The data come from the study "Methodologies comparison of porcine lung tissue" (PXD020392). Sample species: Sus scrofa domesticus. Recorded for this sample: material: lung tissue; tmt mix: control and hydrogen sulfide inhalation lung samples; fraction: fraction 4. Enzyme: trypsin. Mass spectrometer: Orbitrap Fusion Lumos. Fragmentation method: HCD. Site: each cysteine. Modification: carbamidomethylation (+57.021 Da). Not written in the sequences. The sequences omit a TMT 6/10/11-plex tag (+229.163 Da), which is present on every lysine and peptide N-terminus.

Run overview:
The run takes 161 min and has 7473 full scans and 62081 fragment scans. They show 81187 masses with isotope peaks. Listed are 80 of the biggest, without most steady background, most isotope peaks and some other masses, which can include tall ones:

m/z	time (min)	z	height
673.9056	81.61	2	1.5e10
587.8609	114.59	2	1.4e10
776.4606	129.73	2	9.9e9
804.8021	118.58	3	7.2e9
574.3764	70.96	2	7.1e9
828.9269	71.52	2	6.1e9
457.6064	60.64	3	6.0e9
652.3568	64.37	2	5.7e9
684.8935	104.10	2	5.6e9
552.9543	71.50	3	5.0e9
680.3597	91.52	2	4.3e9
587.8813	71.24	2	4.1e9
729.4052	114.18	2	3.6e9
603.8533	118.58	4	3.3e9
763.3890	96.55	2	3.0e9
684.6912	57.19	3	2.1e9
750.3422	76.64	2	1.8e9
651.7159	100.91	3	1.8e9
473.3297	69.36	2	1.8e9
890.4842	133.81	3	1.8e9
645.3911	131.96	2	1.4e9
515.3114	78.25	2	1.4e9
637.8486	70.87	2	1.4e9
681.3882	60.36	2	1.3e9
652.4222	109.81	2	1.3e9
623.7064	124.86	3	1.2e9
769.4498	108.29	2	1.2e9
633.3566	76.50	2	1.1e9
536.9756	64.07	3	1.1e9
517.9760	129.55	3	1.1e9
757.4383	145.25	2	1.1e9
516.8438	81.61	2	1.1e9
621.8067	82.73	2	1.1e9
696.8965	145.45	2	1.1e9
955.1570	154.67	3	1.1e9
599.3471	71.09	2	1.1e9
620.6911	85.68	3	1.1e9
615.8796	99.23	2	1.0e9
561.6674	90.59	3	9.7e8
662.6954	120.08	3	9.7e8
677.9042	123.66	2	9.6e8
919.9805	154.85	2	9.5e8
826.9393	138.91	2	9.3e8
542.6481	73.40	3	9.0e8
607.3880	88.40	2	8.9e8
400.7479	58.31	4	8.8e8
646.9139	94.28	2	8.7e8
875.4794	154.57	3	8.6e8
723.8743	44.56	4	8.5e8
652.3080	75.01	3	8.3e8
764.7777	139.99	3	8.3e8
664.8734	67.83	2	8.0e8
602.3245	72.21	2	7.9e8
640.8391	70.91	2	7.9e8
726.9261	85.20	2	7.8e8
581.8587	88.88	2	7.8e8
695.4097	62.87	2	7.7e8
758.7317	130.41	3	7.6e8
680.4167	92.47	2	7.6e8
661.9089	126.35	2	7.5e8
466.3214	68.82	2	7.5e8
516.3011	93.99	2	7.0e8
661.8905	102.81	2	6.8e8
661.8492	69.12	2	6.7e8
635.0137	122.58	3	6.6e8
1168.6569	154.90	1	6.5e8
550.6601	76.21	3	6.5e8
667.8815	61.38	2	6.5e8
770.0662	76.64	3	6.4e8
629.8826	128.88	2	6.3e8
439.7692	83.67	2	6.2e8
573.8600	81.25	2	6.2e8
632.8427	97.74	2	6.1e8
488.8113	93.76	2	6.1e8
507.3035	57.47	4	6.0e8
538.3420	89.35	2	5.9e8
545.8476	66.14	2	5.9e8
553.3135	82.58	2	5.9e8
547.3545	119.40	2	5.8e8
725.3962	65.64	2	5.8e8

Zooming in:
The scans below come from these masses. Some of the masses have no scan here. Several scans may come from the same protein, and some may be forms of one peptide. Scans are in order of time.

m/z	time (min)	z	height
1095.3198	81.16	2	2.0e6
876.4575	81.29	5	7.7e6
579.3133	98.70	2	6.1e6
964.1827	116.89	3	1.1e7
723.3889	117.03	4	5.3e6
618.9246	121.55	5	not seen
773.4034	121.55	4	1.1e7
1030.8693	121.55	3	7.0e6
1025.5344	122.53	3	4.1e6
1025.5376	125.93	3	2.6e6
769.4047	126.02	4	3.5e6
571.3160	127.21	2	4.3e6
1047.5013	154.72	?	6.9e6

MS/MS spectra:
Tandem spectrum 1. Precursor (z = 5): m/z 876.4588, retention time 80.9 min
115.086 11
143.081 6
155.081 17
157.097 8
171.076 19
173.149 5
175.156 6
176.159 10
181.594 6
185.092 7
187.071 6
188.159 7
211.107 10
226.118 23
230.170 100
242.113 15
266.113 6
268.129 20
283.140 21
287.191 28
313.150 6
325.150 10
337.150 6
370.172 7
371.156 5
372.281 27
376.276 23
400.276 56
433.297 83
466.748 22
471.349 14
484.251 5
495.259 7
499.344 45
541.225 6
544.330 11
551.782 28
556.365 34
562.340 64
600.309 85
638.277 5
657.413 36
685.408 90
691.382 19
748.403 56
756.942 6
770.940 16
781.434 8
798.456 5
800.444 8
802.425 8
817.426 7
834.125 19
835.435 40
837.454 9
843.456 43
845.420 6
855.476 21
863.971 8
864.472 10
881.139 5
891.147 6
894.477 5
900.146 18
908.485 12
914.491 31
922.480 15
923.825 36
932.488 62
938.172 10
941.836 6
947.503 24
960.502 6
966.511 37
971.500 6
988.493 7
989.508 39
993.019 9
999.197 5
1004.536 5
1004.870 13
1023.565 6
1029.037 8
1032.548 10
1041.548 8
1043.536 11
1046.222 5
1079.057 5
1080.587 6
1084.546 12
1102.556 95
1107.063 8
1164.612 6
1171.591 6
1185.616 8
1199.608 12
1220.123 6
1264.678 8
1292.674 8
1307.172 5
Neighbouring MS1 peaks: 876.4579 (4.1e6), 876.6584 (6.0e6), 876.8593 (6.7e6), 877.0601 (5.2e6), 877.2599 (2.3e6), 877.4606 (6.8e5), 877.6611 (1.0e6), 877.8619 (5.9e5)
ID: GLVGEP(ox)GP(ox)AGSKGESGNKGEP(ox)GAAGPQGPP(ox)GPSGEEGK
ID confidence: 65%
From: Alpha2 chain of type I collagen (COL1A2, A0A1S7J1Y9), if the peptide is right
Peak labels: 115.09 [internal AA-CO]; 143.08 [internal AA]; 155.08 [internal GP]; 157.10 [internal VG]; 171.08 [internal P(ox)G]; 185.09 [internal P(ox)A]; 187.07 [internal GE]; 211.11 [internal PP(ox)]; 226.12 [internal PQ]; 230.17 [tag ion]; 242.11 [internal GP(ox)A]; 268.13 [internal GPP(ox)]; 283.14 [internal GPQ]; 287.19 [b1]; 313.15 [internal P(ox)GAA]; 325.15 [internal GPP(ox)G]; 370.17 [internal P(ox)GAAG]; 371.16 [internal EP(ox)GA]; 372.28 [a2]; 376.28 [y1]; 400.28 [b2]; 433.30 [y2]; 466.75 [y7(2+)]; 471.35 [a3]; 495.26 [y8(2+)]; 499.34 [b3]; 541.23 [internal P(ox)GPSGE]; 544.33 [y3-H2O]; 551.78 [y9(2+)]; 556.37 [b4]; 562.34 [y3]; 600.31 [y10(2+)]; 657.41 [a5]; 685.41 [b5]; 691.38 [y4]; 748.40 [y5]; 770.94 [b12(2+)]; 781.43 [b18(3+)]; 798.46 [b6]; 800.44 [b19(3+)]; 817.43 [y6-H2O]; 835.44 [y6]; 843.46 [b20(3+)]; 855.48 [b7]; 863.97 [b14(2+)]; 864.47 [b14(2+) M+1]; 881.14 [b21(3+)]; 900.15 [b22(3+)]; 923.83 [b23(3+)]; 932.49 [y7]; 947.50 [b24(3+)]; 966.51 [b25(3+)]; 971.50 [y8-H2O]; 989.51 [y8]; 993.02 [b17(2+)]; 1041.55 [b27(3+)]; 1084.55 [y9-H2O]; 1102.56 [y9]; 1199.61 [y10]; 1264.68 [b20(2+)]

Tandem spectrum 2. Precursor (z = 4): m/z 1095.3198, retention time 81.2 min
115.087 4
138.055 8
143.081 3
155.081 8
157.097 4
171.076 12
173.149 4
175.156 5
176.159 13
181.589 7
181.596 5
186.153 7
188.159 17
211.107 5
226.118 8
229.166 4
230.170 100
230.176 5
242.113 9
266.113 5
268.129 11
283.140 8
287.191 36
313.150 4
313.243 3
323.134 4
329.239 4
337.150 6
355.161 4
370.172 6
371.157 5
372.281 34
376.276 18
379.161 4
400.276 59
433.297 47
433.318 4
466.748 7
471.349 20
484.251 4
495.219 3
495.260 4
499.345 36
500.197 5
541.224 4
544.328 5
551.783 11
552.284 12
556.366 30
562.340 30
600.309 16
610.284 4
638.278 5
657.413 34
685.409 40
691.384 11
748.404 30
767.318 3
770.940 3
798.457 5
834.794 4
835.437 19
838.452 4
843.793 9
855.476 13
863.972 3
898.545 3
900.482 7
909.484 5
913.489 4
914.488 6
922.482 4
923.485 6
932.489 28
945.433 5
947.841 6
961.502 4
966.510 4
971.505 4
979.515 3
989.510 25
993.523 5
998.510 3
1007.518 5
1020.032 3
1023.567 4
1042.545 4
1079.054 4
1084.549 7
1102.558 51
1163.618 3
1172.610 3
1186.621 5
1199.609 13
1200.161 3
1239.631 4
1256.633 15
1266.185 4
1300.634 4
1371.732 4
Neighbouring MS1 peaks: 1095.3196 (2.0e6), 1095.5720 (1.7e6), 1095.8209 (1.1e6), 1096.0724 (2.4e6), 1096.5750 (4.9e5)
ID: GLVGEP(ox)GP(ox)AGSKGESGNKGEP(ox)GAAGPQGPP(ox)GPSGEEGK
ID confidence: 55%
Could also be: GLVGEP(ox)GPAGSKGESGNKGEP(ox)GAAGP(ox)QGPP(ox)GPSGEEGK (prob. 15%)
The site of the modification is ambiguous.
From: Alpha2 chain of type I collagen (COL1A2, A0A1S7J1Y9), if the peptide is right
Peak labels (top candidate): 115.09 [internal AA-CO]; 143.08 [internal AA]; 155.08 [internal GP]; 157.10 [internal VG]; 171.08 [internal P(ox)G]; 211.11 [internal PP(ox)]; 226.12 [internal PQ]; 230.17 [tag ion]; 242.11 [internal GP(ox)A]; 268.13 [internal GPP(ox)]; 283.14 [internal GPQ]; 287.19 [b1]; 313.15 [internal P(ox)GAA]; 355.16 [internal P(ox)GP(ox)A]; 370.17 [internal P(ox)GAAG]; 371.16 [internal EP(ox)GA]; 372.28 [a2]; 376.28 [y1]; 400.28 [b2]; 433.30 [y2]; 466.75 [y7(2+)]; 471.35 [a3]; 495.26 [y8(2+)]; 499.35 [b3]; 500.20 [internal PSGEE]; 541.22 [internal P(ox)GPSGE]; 544.33 [y3-H2O]; 551.78 [y9(2+)]; 552.28 [y9(2+) M+1]; 556.37 [b4]; 562.34 [y3]; 600.31 [y10(2+)]; 657.41 [a5]; 685.41 [b5]; 691.38 [y4]; 748.40 [y5]; 770.94 [b12(2+)]; 798.46 [b6]; 835.44 [y6]; 855.48 [b7]; 863.97 [b14(2+)]; 932.49 [y7]; 966.51 [b25(3+)]; 971.51 [y8-H2O]; 989.51 [y8]; 1084.55 [y9-H2O]; 1102.56 [y9]; 1199.61 [y10]; 1200.16 [b19(2+)]; 1256.63 [y11]

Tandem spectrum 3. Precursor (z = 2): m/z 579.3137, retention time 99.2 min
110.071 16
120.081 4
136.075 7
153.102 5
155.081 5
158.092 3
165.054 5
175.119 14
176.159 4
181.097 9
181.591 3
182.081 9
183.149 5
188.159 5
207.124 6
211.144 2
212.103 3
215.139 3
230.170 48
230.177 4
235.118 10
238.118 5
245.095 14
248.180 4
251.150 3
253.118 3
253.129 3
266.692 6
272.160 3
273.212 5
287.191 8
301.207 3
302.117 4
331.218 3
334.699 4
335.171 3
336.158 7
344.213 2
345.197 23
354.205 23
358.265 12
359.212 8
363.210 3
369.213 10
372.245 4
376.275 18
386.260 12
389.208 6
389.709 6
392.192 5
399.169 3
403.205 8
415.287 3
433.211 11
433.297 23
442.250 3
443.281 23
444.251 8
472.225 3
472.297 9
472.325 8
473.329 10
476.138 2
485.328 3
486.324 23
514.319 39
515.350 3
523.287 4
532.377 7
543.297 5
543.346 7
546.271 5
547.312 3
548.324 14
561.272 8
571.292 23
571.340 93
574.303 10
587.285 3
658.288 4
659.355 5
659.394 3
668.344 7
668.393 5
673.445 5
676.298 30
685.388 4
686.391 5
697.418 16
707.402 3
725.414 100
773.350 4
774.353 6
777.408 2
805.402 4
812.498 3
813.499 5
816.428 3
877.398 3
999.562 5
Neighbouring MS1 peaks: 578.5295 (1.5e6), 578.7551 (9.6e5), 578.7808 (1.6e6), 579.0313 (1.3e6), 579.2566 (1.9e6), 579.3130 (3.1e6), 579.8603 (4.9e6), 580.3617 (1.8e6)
ID: GVGAGPGPM(ox)GL
ID confidence: 95%
From: Alpha2 chain of type I collagen (COL1A2, A0A1S7J1Y9)
Peak labels: 212.10 [internal GPG]; 230.17 [tag ion]; 272.16 [y3-CH4SO]; 287.19 [b1]; 302.12 [internal GPM(ox)]; 336.16 [y3]; 358.27 [a2]; 369.21 [y4-CH4SO]; 386.26 [b2]; 399.17 [internal PGPM(ox)]; 415.29 [a3]; 433.21 [y4]; 443.28 [b3]; 486.32 [a4]; 514.32 [b4]; 523.29 [y6-CH4SO]; 543.35 [a5]; 547.31 [precursor-CH4SO(2+)]; 571.34 [b5]; 587.29 [y6]; 668.39 [b6]; 697.42 [a7]; 707.40 [b7-H2O]; 725.41 [b7]

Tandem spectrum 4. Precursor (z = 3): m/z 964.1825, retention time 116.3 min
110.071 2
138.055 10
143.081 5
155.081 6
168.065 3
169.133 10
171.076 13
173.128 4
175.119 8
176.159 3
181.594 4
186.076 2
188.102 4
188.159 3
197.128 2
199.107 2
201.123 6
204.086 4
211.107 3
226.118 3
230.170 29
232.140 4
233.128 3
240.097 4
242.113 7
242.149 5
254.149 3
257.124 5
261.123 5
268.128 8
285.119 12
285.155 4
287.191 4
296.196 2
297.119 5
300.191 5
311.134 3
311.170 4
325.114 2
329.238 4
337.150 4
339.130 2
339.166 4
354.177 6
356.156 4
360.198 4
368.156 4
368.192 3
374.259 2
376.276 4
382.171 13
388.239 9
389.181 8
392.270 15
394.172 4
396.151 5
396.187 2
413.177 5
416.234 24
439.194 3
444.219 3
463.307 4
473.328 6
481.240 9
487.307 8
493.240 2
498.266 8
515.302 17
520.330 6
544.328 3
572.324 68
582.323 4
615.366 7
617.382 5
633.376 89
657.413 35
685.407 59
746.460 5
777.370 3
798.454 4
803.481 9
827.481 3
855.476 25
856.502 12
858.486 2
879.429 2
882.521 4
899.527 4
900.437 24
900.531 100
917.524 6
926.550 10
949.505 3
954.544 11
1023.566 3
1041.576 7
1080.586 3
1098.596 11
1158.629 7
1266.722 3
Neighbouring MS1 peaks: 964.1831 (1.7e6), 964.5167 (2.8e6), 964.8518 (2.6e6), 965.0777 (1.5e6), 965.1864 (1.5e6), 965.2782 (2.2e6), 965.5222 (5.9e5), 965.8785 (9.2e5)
ID: unassigned

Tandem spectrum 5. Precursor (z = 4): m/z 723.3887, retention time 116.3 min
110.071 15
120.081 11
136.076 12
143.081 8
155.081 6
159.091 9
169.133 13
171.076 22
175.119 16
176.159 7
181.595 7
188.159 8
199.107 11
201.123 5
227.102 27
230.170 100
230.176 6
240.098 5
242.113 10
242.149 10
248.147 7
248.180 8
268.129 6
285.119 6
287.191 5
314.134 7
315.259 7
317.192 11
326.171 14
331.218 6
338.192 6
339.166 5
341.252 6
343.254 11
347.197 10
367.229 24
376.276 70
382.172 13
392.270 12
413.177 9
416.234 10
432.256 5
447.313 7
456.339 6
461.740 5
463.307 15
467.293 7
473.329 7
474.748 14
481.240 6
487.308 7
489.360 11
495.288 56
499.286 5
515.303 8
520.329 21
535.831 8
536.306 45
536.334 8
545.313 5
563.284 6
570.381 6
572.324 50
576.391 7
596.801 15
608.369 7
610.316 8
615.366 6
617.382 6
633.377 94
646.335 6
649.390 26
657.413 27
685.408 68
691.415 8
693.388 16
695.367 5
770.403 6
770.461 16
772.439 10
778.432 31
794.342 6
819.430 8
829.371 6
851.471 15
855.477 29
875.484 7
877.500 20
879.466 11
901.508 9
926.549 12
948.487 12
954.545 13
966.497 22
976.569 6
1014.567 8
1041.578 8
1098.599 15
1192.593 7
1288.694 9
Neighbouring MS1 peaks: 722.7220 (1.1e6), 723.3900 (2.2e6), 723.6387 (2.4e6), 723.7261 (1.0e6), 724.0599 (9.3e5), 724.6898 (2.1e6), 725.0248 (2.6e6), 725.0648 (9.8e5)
ID: GEVGLP(ox)GVSGPVGP(ox)P(ox)GNP(ox)GANGLP(ox)GAK
ID confidence: 55%
Could also be: GEVGLP(ox)GVSGP(ox)VGPP(ox)GNP(ox)GANGLP(ox)GAK (prob. 15%)
The site of the modification is ambiguous.
From: Alpha2 chain of type I collagen (COL1A2, A0A1S7J1Y9), if the peptide is right
Peak labels (top candidate): 230.17 [tag ion]; 242.11 [internal SGP]; 285.12 [internal P(ox)GN]; 287.19 [b1]; 376.28 [y1]; 413.18 [internal P(ox)GANG]; 416.23 [b2]; 447.31 [y2]; 487.31 [a3]; 515.30 [b3]; 572.32 [b4]; 617.38 [y4]; 657.41 [a5]; 685.41 [b5]; 770.40 [y14(2+)]; 770.46 [y6-NH3]; 855.48 [b7]; 926.55 [a8]; 954.55 [b8]; 1041.58 [b9]; 1098.60 [b10]

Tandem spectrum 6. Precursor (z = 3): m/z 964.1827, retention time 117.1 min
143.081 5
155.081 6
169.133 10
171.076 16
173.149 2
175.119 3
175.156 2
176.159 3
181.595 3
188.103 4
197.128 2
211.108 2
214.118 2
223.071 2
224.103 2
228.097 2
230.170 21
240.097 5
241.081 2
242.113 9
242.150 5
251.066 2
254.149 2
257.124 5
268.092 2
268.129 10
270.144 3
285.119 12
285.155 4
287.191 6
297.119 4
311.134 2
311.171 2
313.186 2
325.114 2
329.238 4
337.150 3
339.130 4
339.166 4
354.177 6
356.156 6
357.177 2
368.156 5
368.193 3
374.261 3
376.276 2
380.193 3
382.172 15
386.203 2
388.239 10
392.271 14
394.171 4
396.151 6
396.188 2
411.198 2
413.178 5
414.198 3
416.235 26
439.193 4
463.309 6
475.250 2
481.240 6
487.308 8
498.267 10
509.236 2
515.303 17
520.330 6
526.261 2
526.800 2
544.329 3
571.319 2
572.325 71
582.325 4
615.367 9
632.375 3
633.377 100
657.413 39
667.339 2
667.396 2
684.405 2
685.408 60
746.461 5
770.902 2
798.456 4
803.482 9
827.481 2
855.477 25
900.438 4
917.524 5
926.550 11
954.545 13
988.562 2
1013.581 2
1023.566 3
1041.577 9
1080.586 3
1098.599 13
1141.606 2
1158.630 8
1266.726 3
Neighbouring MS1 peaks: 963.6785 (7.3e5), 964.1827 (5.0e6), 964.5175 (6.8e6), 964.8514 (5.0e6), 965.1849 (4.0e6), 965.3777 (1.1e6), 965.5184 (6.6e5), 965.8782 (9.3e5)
ID: no confident match

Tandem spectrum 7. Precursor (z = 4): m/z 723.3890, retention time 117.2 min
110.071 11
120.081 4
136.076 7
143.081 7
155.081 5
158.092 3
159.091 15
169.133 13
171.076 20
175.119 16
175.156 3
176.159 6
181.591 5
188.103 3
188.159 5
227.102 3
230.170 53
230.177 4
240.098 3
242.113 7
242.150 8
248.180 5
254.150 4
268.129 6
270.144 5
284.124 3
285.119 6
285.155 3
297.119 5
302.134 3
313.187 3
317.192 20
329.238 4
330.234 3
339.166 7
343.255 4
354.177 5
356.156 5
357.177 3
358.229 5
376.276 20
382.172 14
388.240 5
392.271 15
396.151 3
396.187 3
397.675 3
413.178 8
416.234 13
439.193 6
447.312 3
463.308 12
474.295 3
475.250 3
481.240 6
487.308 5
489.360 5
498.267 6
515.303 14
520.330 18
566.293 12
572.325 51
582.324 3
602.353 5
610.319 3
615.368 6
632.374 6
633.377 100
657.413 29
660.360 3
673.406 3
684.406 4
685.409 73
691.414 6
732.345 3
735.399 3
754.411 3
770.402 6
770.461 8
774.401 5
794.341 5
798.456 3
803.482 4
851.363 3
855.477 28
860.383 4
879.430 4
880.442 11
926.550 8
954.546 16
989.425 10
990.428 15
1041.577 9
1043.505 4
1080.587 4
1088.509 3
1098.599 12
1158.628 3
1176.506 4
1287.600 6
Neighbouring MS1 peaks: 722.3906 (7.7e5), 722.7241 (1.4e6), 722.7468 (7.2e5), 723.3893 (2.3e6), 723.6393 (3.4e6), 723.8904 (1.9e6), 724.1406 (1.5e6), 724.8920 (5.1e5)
ID: GEVGLP(ox)GVSGPVGP(ox)P(ox)GNP(ox)GANGLP(ox)GAK
ID confidence: 30%
Could also be: GEVGLP(ox)GVSGP(ox)VGPP(ox)GNP(ox)GANGLP(ox)GAK (prob. 5%)
The site of the modification is ambiguous.
From: Alpha2 chain of type I collagen (COL1A2, A0A1S7J1Y9), if the peptide is right
Peak labels (top candidate): 230.17 [tag ion]; 242.11 [internal SGP]; 254.15 [internal GPV]; 270.14 [internal P(ox)GV]; 284.12 [internal GP(ox)P(ox)]; 285.12 [internal P(ox)GN]; 285.16 [internal NGL]; 356.16 [internal NP(ox)GA]; 357.18 [internal P(ox)GVS]; 376.28 [y1]; 388.24 [a2]; 413.18 [internal P(ox)GANG]; 416.23 [b2]; 447.31 [y2]; 487.31 [a3]; 515.30 [b3]; 572.33 [b4]; 657.41 [a5]; 685.41 [b5]; 770.40 [y14(2+)]; 770.46 [y6-NH3]; 798.46 [b6]; 855.48 [b7]; 926.55 [a8]; 954.55 [b8]; 1041.58 [b9]; 1080.59 [b10-H2O]; 1098.60 [b10]

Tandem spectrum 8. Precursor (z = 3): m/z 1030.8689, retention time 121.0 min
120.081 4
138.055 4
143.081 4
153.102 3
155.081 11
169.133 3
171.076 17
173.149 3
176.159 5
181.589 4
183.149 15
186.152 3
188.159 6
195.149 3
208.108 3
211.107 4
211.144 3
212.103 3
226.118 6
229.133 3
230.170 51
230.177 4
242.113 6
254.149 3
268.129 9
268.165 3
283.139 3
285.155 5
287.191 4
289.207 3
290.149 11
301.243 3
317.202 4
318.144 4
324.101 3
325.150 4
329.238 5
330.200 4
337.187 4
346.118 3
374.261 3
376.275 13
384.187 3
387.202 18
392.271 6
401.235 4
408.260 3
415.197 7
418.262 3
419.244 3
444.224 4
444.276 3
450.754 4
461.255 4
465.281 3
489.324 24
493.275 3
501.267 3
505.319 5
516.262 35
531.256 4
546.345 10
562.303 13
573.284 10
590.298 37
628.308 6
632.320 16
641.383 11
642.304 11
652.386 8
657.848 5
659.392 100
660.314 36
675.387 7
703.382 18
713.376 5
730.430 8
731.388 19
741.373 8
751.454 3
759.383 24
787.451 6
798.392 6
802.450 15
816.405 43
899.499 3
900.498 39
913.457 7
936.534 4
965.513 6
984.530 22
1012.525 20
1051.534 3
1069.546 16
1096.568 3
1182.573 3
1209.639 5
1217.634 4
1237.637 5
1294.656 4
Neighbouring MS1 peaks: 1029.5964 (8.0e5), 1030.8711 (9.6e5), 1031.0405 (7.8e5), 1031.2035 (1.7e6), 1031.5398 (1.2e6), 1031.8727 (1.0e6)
ID: GNDGSVGPVGPAGPIGSAGPP(ox)GFP(ox)GAP(ox)GP(ox)K
ID confidence: 70%
From: Alpha2 chain of type I collagen (COL1A2, A0A1S7J1Y9), if the peptide is right
Peak labels: 120.08 [immonium F]; 143.08 [internal P(ox)G-CO]; 155.08 [internal GP]; 171.08 [internal P(ox)G]; 183.15 [internal PI-CO]; 211.11 [internal PP(ox)]; 211.14 [internal PI]; 226.12 [internal GPA]; 230.17 [tag ion]; 242.11 [internal P(ox)GA]; 254.15 [internal VGP]; 268.13 [internal GPP(ox)]; 268.17 [internal GPI]; 283.14 [internal GPAG]; 287.19 [b1]; 318.14 [internal P(ox)GF]; 325.15 [internal GPP(ox)G]; 330.20 [y4(2+)]; 376.28 [y1]; 401.24 [b2]; 415.20 [internal PP(ox)GF]; 450.75 [y7(2+)]; 489.32 [y2]; 493.28 [internal PAGPIG]; 516.26 [b3]; 546.35 [y3]; 573.28 [b4]; 632.32 [a5]; 641.38 [y4-H2O]; 642.30 [b5-H2O]; 657.85 [y11(2+)]; 659.39 [y4]; 660.31 [b5]; 730.43 [y5]; 731.39 [a6]; 741.37 [b6-H2O]; 759.38 [b6]; 787.45 [y6]; 798.39 [b7-H2O]; 816.41 [b7]; 900.50 [y7]; 913.46 [b8]; 984.53 [a9]; 1012.53 [b9]; 1051.53 [b10-H2O]; 1069.55 [b10]; 1209.64 [a12]; 1217.63 [y10]; 1237.64 [b12]; 1294.66 [b13]

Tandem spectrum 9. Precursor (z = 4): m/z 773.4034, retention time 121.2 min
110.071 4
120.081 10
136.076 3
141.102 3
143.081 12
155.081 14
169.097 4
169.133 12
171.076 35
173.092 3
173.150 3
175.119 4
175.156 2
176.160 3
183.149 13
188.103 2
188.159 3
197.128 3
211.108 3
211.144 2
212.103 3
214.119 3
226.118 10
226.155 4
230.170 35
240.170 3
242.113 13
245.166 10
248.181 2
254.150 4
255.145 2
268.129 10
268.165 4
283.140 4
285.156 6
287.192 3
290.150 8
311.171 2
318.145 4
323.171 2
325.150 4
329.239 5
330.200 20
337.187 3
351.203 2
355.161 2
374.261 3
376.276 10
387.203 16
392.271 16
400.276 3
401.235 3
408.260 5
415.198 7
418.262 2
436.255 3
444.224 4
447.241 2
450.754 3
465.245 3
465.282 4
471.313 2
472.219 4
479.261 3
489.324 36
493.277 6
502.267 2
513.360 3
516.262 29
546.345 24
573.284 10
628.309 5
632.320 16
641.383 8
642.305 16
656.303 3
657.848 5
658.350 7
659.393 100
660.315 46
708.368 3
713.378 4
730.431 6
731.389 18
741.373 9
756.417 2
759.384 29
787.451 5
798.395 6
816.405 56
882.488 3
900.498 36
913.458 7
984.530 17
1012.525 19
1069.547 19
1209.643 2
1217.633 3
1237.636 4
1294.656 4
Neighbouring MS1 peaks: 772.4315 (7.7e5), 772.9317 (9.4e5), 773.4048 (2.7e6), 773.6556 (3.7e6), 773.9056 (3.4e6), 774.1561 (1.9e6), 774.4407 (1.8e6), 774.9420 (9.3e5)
ID: GNDGSVGPVGPAGPIGSAGPP(ox)GFP(ox)GAP(ox)GP(ox)K
ID confidence: 70%
From: Alpha2 chain of type I collagen (COL1A2, A0A1S7J1Y9), if the peptide is right
Peak labels: 120.08 [immonium F]; 141.10 [internal PA-CO]; 143.08 [internal P(ox)G-CO]; 155.08 [internal GP]; 169.10 [internal PA]; 169.13 [internal PV-CO]; 171.08 [internal P(ox)G]; 183.15 [internal PI-CO]; 197.13 [internal PV]; 211.11 [internal PP(ox)]; 211.14 [internal PI]; 226.12 [internal GPA]; 230.17 [tag ion]; 242.11 [internal P(ox)GA]; 245.17 [y2(2+)]; 254.15 [internal VGP]; 268.13 [internal GPP(ox)]; 268.17 [internal GPI]; 283.14 [internal GPAG]; 287.19 [b1]; 311.17 [internal GPVG]; 318.15 [internal P(ox)GF]; 323.17 [internal PAGP]; 325.15 [internal GPP(ox)G]; 330.20 [y4(2+)]; 351.20 [internal PVGP]; 355.16 [internal P(ox)GAP(ox)]; 376.28 [y1]; 401.24 [b2]; 415.20 [internal PP(ox)GF]; 436.26 [internal PAGPI]; 450.75 [y7(2+)]; 471.31 [y2-H2O]; 479.26 [internal PVGPAG]; 489.32 [y2]; 493.28 [internal PAGPIG]; 516.26 [b3]; 546.35 [y3]; 573.28 [b4]; 632.32 [a5]; 641.38 [y4-H2O]; 642.31 [b5-H2O]; 657.85 [y11(2+)]; 658.35 [y11(2+) M+1]; 659.39 [y4]; 660.32 [b5]; 730.43 [y5]; 731.39 [a6]; 741.37 [b6-H2O]; 759.38 [b6]; 787.45 [y6]; 798.40 [b7-H2O]; 816.41 [b7]; 900.50 [y7]; 913.46 [b8]; 984.53 [a9]; 1012.53 [b9]; 1069.55 [b10]; 1209.64 [a12]; 1217.63 [y10]; 1237.64 [b12]; 1294.66 [b13]

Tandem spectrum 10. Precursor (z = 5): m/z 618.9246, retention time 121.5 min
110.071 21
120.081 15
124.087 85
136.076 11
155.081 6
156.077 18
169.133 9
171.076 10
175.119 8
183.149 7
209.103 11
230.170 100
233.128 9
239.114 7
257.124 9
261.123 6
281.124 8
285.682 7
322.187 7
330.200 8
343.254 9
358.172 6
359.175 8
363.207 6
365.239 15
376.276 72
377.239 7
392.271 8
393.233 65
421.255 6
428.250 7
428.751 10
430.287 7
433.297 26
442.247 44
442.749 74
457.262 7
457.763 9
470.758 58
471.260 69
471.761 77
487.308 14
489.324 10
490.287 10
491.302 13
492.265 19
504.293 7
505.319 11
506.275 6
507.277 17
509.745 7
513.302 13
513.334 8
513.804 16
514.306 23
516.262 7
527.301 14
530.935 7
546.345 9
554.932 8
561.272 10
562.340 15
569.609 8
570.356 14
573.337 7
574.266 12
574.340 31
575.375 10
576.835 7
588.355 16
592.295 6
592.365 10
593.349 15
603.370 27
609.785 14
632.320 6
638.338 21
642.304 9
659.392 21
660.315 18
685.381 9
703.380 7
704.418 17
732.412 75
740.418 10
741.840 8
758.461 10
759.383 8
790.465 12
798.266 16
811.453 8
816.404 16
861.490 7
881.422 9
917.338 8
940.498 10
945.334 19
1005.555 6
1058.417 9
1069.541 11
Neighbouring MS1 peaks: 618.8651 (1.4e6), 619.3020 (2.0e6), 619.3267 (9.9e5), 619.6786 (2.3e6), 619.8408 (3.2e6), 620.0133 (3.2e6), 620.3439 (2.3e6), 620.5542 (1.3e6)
ID: not identified

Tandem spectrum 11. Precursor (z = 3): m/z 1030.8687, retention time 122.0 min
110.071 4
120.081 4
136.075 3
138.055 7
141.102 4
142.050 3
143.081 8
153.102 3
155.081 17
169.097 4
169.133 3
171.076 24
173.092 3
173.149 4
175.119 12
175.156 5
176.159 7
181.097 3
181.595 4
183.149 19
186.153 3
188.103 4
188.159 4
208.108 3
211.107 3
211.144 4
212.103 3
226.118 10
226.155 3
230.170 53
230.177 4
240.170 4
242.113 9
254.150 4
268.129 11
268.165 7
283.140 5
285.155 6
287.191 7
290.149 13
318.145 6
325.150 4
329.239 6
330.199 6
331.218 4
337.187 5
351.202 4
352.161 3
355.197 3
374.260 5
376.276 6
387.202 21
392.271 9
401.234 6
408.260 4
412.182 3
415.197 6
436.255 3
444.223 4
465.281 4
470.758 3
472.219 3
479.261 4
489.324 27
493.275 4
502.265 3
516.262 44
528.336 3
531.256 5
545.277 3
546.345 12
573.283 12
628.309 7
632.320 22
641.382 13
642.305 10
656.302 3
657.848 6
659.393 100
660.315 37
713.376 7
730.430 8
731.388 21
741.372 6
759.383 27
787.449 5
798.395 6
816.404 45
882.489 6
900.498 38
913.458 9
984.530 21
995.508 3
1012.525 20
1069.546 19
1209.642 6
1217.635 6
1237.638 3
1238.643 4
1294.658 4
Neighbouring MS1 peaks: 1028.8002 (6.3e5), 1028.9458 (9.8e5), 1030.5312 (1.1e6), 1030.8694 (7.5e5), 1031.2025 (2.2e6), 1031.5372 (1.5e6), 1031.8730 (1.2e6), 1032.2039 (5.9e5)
ID: GNDGSVGPVGPAGPIGSAGPP(ox)GFP(ox)GAP(ox)GP(ox)K
ID confidence: 70%
From: Alpha2 chain of type I collagen (COL1A2, A0A1S7J1Y9), if the peptide is right
Peak labels: 120.08 [immonium F]; 141.10 [internal PA-CO]; 143.08 [internal P(ox)G-CO]; 155.08 [internal GP]; 169.10 [internal PA]; 171.08 [internal P(ox)G]; 183.15 [internal PI-CO]; 211.11 [internal PP(ox)]; 211.14 [internal PI]; 226.12 [internal GPA]; 230.17 [tag ion]; 242.11 [internal P(ox)GA]; 254.15 [internal VGP]; 268.13 [internal GPP(ox)]; 268.17 [internal GPI]; 283.14 [internal GPAG]; 287.19 [b1]; 318.15 [internal P(ox)GF]; 325.15 [internal GPP(ox)G]; 330.20 [y4(2+)]; 351.20 [internal PVGP]; 355.20 [internal PIGS]; 376.28 [y1]; 401.23 [b2]; 412.18 [internal P(ox)GAP(ox)G]; 415.20 [internal PP(ox)GF]; 436.26 [internal PAGPI]; 479.26 [internal PVGPAG]; 489.32 [y2]; 493.28 [internal PAGPIG]; 516.26 [b3]; 528.34 [y3-H2O]; 546.35 [y3]; 573.28 [b4]; 632.32 [a5]; 641.38 [y4-H2O]; 642.31 [b5-H2O]; 657.85 [y11(2+)]; 659.39 [y4]; 660.32 [b5]; 730.43 [y5]; 731.39 [a6]; 741.37 [b6-H2O]; 759.38 [b6]; 787.45 [y6]; 798.40 [b7-H2O]; 816.40 [b7]; 900.50 [y7]; 913.46 [b8]; 984.53 [a9]; 995.51 [b9-NH3]; 1012.53 [b9]; 1069.55 [b10]; 1209.64 [a12]; 1217.64 [y10]; 1237.64 [b12]; 1238.64 [b12 M+1]; 1294.66 [b13]

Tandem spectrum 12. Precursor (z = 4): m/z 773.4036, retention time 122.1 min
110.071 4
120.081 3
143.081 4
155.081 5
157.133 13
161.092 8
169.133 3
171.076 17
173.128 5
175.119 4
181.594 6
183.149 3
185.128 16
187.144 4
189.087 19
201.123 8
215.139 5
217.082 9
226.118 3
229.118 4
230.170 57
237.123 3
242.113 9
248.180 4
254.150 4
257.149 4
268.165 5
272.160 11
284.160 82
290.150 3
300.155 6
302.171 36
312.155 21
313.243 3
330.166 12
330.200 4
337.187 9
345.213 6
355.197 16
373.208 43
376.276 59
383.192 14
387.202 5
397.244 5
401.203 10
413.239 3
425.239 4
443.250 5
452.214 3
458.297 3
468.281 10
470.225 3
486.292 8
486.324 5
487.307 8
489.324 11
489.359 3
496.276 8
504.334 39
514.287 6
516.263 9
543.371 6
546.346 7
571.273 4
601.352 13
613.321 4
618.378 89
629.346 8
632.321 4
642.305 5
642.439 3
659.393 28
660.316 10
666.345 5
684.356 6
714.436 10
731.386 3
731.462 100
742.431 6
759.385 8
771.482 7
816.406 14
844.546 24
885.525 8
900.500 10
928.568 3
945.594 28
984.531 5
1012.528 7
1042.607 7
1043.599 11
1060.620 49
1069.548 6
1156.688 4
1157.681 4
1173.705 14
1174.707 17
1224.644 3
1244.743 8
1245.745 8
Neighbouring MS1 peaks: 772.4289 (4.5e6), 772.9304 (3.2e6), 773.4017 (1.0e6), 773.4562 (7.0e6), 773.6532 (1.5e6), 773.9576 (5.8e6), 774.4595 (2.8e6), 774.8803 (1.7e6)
ID: GNDGSVGPVGPAGPIGSAGPP(ox)GFP(ox)GAP(ox)GP(ox)K
ID confidence: 30%
From: Alpha2 chain of type I collagen (COL1A2, A0A1S7J1Y9), if the peptide is right
Peak labels: 120.08 [immonium F]; 230.17 [tag ion]; 330.20 [y4(2+)]; 376.28 [y1]; 489.32 [y2]; 516.26 [b3]; 546.35 [y3]; 632.32 [a5]; 642.31 [b5-H2O]; 659.39 [y4]; 660.32 [b5]; 731.39 [a6]; 759.39 [b6]; 816.41 [b7]; 900.50 [y7]; 984.53 [a9]; 1012.53 [b9]; 1069.55 [b10]

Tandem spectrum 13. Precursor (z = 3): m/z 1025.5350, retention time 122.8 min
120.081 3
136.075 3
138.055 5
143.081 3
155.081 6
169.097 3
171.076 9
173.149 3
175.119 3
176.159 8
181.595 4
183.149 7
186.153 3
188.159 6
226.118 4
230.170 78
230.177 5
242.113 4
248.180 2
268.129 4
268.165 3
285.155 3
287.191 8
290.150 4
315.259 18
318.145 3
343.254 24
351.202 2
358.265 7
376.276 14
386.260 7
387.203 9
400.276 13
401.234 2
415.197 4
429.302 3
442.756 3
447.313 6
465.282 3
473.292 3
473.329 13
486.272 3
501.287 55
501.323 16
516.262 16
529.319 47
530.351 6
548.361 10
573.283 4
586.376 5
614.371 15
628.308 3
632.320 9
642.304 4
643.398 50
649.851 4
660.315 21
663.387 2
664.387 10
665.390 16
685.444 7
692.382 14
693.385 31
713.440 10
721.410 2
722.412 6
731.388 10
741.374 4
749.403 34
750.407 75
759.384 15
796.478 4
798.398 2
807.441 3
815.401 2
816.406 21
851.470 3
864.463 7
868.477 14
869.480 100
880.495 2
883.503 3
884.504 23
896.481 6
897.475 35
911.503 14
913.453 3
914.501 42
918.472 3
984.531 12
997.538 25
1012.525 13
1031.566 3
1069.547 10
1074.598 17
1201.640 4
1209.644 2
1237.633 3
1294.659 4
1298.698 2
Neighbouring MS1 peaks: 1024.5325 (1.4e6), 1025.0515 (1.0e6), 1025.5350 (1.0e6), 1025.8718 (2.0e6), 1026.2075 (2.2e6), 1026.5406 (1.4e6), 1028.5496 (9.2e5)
ID: GNDGSVGPVGPAGPIGSAGPP(ox)GFP(ox)GAP(ox)GPK
ID confidence: 75%
From: Alpha2 chain of type I collagen (COL1A2, A0A1S7J1Y9), if the peptide is right
Peak labels: 120.08 [immonium F]; 226.12 [internal GPA]; 230.17 [tag ion]; 242.11 [internal P(ox)GA]; 268.13 [internal GPP(ox)]; 268.17 [internal GPI]; 287.19 [b1]; 318.15 [internal P(ox)GF]; 351.20 [internal PVGP]; 358.27 [y1-H2O]; 376.28 [y1]; 401.23 [b2]; 415.20 [internal PP(ox)GF]; 442.76 [y7(2+)]; 473.33 [y2]; 516.26 [b3]; 530.35 [y3]; 573.28 [b4]; 632.32 [a5]; 642.30 [b5-H2O]; 643.40 [y4]; 649.85 [y11(2+)]; 660.32 [b5]; 731.39 [a6]; 741.37 [b6-H2O]; 759.38 [b6]; 798.40 [b7-H2O]; 816.41 [b7]; 884.50 [y7]; 913.45 [b8]; 984.53 [a9]; 1012.53 [b9]; 1031.57 [y8]; 1069.55 [b10]; 1201.64 [y10]; 1209.64 [a12]; 1237.63 [b12]; 1294.66 [b13]; 1298.70 [y11]

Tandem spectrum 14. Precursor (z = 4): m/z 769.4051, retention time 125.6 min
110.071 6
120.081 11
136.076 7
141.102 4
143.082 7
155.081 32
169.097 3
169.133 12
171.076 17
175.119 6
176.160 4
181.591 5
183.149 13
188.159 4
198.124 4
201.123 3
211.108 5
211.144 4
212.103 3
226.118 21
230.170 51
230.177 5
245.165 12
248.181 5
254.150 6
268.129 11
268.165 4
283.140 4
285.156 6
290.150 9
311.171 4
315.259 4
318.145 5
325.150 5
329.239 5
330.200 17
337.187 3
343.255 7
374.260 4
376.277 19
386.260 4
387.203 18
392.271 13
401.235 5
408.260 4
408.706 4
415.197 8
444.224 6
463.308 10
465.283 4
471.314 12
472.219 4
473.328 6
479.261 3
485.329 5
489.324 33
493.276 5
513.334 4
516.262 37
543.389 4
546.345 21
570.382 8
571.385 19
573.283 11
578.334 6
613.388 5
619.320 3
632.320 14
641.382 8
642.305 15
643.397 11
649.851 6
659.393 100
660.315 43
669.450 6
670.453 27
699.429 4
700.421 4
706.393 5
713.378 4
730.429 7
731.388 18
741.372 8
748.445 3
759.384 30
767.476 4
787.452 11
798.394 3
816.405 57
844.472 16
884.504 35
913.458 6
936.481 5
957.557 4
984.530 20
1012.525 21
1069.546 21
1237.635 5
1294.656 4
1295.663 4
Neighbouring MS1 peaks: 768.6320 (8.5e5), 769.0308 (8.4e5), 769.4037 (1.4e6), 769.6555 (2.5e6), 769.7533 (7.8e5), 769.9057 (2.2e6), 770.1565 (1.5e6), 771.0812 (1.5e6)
ID: GNDGSVGPVGPAGPIGSAGPP(ox)GFPGAP(ox)GP(ox)K
ID confidence: 65%
From: Alpha2 chain of type I collagen (COL1A2, A0A1S7J1Y9), if the peptide is right
Peak labels: 120.08 [immonium F]; 141.10 [internal PA-CO]; 143.08 [internal P(ox)G-CO]; 155.08 [internal GP]; 169.10 [internal PA]; 171.08 [internal P(ox)G]; 183.15 [internal PI-CO]; 211.11 [internal PP(ox)]; 211.14 [internal PI]; 226.12 [internal GPA]; 230.17 [tag ion]; 245.17 [y2(2+)]; 254.15 [internal VGP]; 268.13 [internal GPP(ox)]; 268.17 [internal GPI]; 283.14 [internal GPAG]; 311.17 [internal GPVG]; 318.15 [internal P(ox)GF]; 325.15 [internal GPP(ox)G]; 330.20 [y4(2+)]; 376.28 [y1]; 401.24 [b2]; 415.20 [internal PP(ox)GF]; 471.31 [y2-H2O]; 472.22 [internal P(ox)GFPG]; 479.26 [internal PVGPAG]; 489.32 [y2]; 493.28 [internal PAGPIG]; 516.26 [b3]; 546.35 [y3]; 573.28 [b4]; 632.32 [a5]; 641.38 [y4-H2O]; 642.31 [b5-H2O]; 649.85 [y11(2+)]; 659.39 [y4]; 660.32 [b5]; 730.43 [y5]; 731.39 [a6]; 741.37 [b6-H2O]; 759.38 [b6]; 787.45 [y6]; 798.39 [b7-H2O]; 816.41 [b7]; 884.50 [y7]; 913.46 [b8]; 984.53 [a9]; 1012.53 [b9]; 1069.55 [b10]; 1237.64 [b12]; 1294.66 [b13]; 1295.66 [b13 M+1]

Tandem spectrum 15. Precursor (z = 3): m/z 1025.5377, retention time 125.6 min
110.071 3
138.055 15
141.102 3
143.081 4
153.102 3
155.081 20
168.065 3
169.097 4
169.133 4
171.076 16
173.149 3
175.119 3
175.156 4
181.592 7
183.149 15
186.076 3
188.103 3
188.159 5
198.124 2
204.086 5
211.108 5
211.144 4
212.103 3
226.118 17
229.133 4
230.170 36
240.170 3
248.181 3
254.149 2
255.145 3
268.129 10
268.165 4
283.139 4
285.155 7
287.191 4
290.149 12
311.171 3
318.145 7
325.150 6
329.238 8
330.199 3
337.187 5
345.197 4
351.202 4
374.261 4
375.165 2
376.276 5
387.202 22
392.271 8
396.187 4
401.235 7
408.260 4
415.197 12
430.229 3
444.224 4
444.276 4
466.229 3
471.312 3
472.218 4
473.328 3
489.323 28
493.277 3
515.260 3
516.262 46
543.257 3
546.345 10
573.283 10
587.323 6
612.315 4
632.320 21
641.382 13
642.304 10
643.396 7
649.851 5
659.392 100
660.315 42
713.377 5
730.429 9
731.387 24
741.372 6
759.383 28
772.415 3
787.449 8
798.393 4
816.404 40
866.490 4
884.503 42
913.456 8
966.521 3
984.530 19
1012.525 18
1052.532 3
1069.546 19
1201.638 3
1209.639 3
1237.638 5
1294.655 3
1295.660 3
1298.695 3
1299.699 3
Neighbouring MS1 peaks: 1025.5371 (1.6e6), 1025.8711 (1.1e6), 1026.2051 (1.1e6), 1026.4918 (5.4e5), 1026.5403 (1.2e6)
ID: GNDGSVGPVGPAGPIGSAGPP(ox)GFPGAP(ox)GP(ox)K
ID confidence: 70%
From: Alpha2 chain of type I collagen (COL1A2, A0A1S7J1Y9), if the peptide is right
Peak labels: 141.10 [internal PA-CO]; 143.08 [internal P(ox)G-CO]; 155.08 [internal GP]; 169.10 [internal PA]; 171.08 [internal P(ox)G]; 183.15 [internal PI-CO]; 211.11 [internal PP(ox)]; 211.14 [internal PI]; 226.12 [internal GPA]; 230.17 [tag ion]; 254.15 [internal VGP]; 268.13 [internal GPP(ox)]; 268.17 [internal GPI]; 283.14 [internal GPAG]; 287.19 [b1]; 311.17 [internal GPVG]; 318.15 [internal P(ox)GF]; 325.15 [internal GPP(ox)G]; 330.20 [y4(2+)]; 351.20 [internal PVGP]; 376.28 [y1]; 396.19 [internal PGAP(ox)G]; 401.24 [b2]; 415.20 [internal PP(ox)GF]; 471.31 [y2-H2O]; 472.22 [internal P(ox)GFPG]; 489.32 [y2]; 493.28 [internal PAGPIG]; 516.26 [b3]; 543.26 [internal P(ox)GFPGA]; 546.35 [y3]; 573.28 [b4]; 632.32 [a5]; 641.38 [y4-H2O]; 642.30 [b5-H2O]; 649.85 [y11(2+)]; 659.39 [y4]; 660.32 [b5]; 730.43 [y5]; 731.39 [a6]; 741.37 [b6-H2O]; 759.38 [b6]; 787.45 [y6]; 798.39 [b7-H2O]; 816.40 [b7]; 884.50 [y7]; 913.46 [b8]; 984.53 [a9]; 1012.53 [b9]; 1069.55 [b10]; 1201.64 [y10]; 1209.64 [a12]; 1237.64 [b12]; 1294.66 [b13]; 1295.66 [b13 M+1]; 1298.70 [y11]; 1299.70 [y11 M+1]

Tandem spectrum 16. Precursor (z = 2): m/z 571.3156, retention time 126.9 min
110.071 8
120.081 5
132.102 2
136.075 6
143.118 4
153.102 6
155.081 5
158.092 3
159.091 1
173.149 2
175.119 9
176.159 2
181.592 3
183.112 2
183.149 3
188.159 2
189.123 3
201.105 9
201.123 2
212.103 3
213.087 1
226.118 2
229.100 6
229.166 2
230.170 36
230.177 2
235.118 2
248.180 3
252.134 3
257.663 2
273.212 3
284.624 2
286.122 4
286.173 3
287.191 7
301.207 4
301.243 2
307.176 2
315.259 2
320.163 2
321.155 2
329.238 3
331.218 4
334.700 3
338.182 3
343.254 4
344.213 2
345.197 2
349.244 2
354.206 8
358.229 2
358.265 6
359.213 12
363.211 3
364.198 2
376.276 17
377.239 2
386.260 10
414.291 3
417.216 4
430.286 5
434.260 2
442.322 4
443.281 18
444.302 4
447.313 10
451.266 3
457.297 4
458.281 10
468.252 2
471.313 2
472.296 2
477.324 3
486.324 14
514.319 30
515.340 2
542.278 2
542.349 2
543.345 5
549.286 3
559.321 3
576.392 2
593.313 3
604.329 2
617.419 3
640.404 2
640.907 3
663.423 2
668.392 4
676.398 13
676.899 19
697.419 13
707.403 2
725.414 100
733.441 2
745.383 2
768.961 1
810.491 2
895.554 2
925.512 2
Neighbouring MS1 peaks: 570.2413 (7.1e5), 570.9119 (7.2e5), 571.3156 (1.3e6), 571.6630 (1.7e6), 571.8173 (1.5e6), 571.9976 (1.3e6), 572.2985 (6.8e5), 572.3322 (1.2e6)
Against scan 3, this peptide measures about 16.00 Da lighter. Recurring here: that scan's b1, b2, b3, b4, b6 and b7. Moved by the same mass: scan 3's y3 to 320.16, y4 to 417.22.
ID: GVGAGPGPMGL
ID confidence: 99%
From: Alpha2 chain of type I collagen (COL1A2, A0A1S7J1Y9)
Peak labels: 132.10 [y1]; 189.12 [y2]; 212.10 [internal GPG]; 226.12 [internal AGP]; 230.17 [tag ion]; 252.13 [internal PGP]; 286.12 [internal GPM]; 287.19 [b1]; 320.16 [y3]; 358.27 [a2]; 386.26 [b2]; 417.22 [y4]; 443.28 [b3]; 486.32 [a4]; 514.32 [b4]; 668.39 [b6]; 697.42 [a7]; 707.40 [b7-H2O]; 725.41 [b7]

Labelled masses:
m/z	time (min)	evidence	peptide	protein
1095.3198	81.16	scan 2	GLVGEP(ox)GP(ox)AGSKGESGNKGEP(ox)GAAGPQGPP(ox)GPSGEEGK (uncertain)	COL1A2, if the peptide is right
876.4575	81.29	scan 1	GLVGEP(ox)GP(ox)AGSKGESGNKGEP(ox)GAAGPQGPP(ox)GPSGEEGK (uncertain)	COL1A2, if the peptide is right
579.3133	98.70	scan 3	GVGAGPGPM(ox)GL	COL1A2
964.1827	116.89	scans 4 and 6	not assigned	-
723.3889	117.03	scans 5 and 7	GEVGLP(ox)GVSGPVGP(ox)P(ox)GNP(ox)GANGLP(ox)GAK (uncertain)	COL1A2, if the peptide is right
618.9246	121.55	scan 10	not assigned	-
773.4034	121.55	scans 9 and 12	GNDGSVGPVGPAGPIGSAGPP(ox)GFP(ox)GAP(ox)GP(ox)K (uncertain)	COL1A2, if the peptide is right
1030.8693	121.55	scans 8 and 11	GNDGSVGPVGPAGPIGSAGPP(ox)GFP(ox)GAP(ox)GP(ox)K (uncertain)	COL1A2, if the peptide is right
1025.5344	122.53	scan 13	GNDGSVGPVGPAGPIGSAGPP(ox)GFP(ox)GAP(ox)GPK (uncertain)	COL1A2, if the peptide is right
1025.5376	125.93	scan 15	GNDGSVGPVGPAGPIGSAGPP(ox)GFPGAP(ox)GP(ox)K (uncertain)	COL1A2, if the peptide is right
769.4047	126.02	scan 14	GNDGSVGPVGPAGPIGSAGPP(ox)GFPGAP(ox)GP(ox)K (uncertain)	COL1A2, if the peptide is right
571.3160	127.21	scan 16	GVGAGPGPMGL	COL1A2
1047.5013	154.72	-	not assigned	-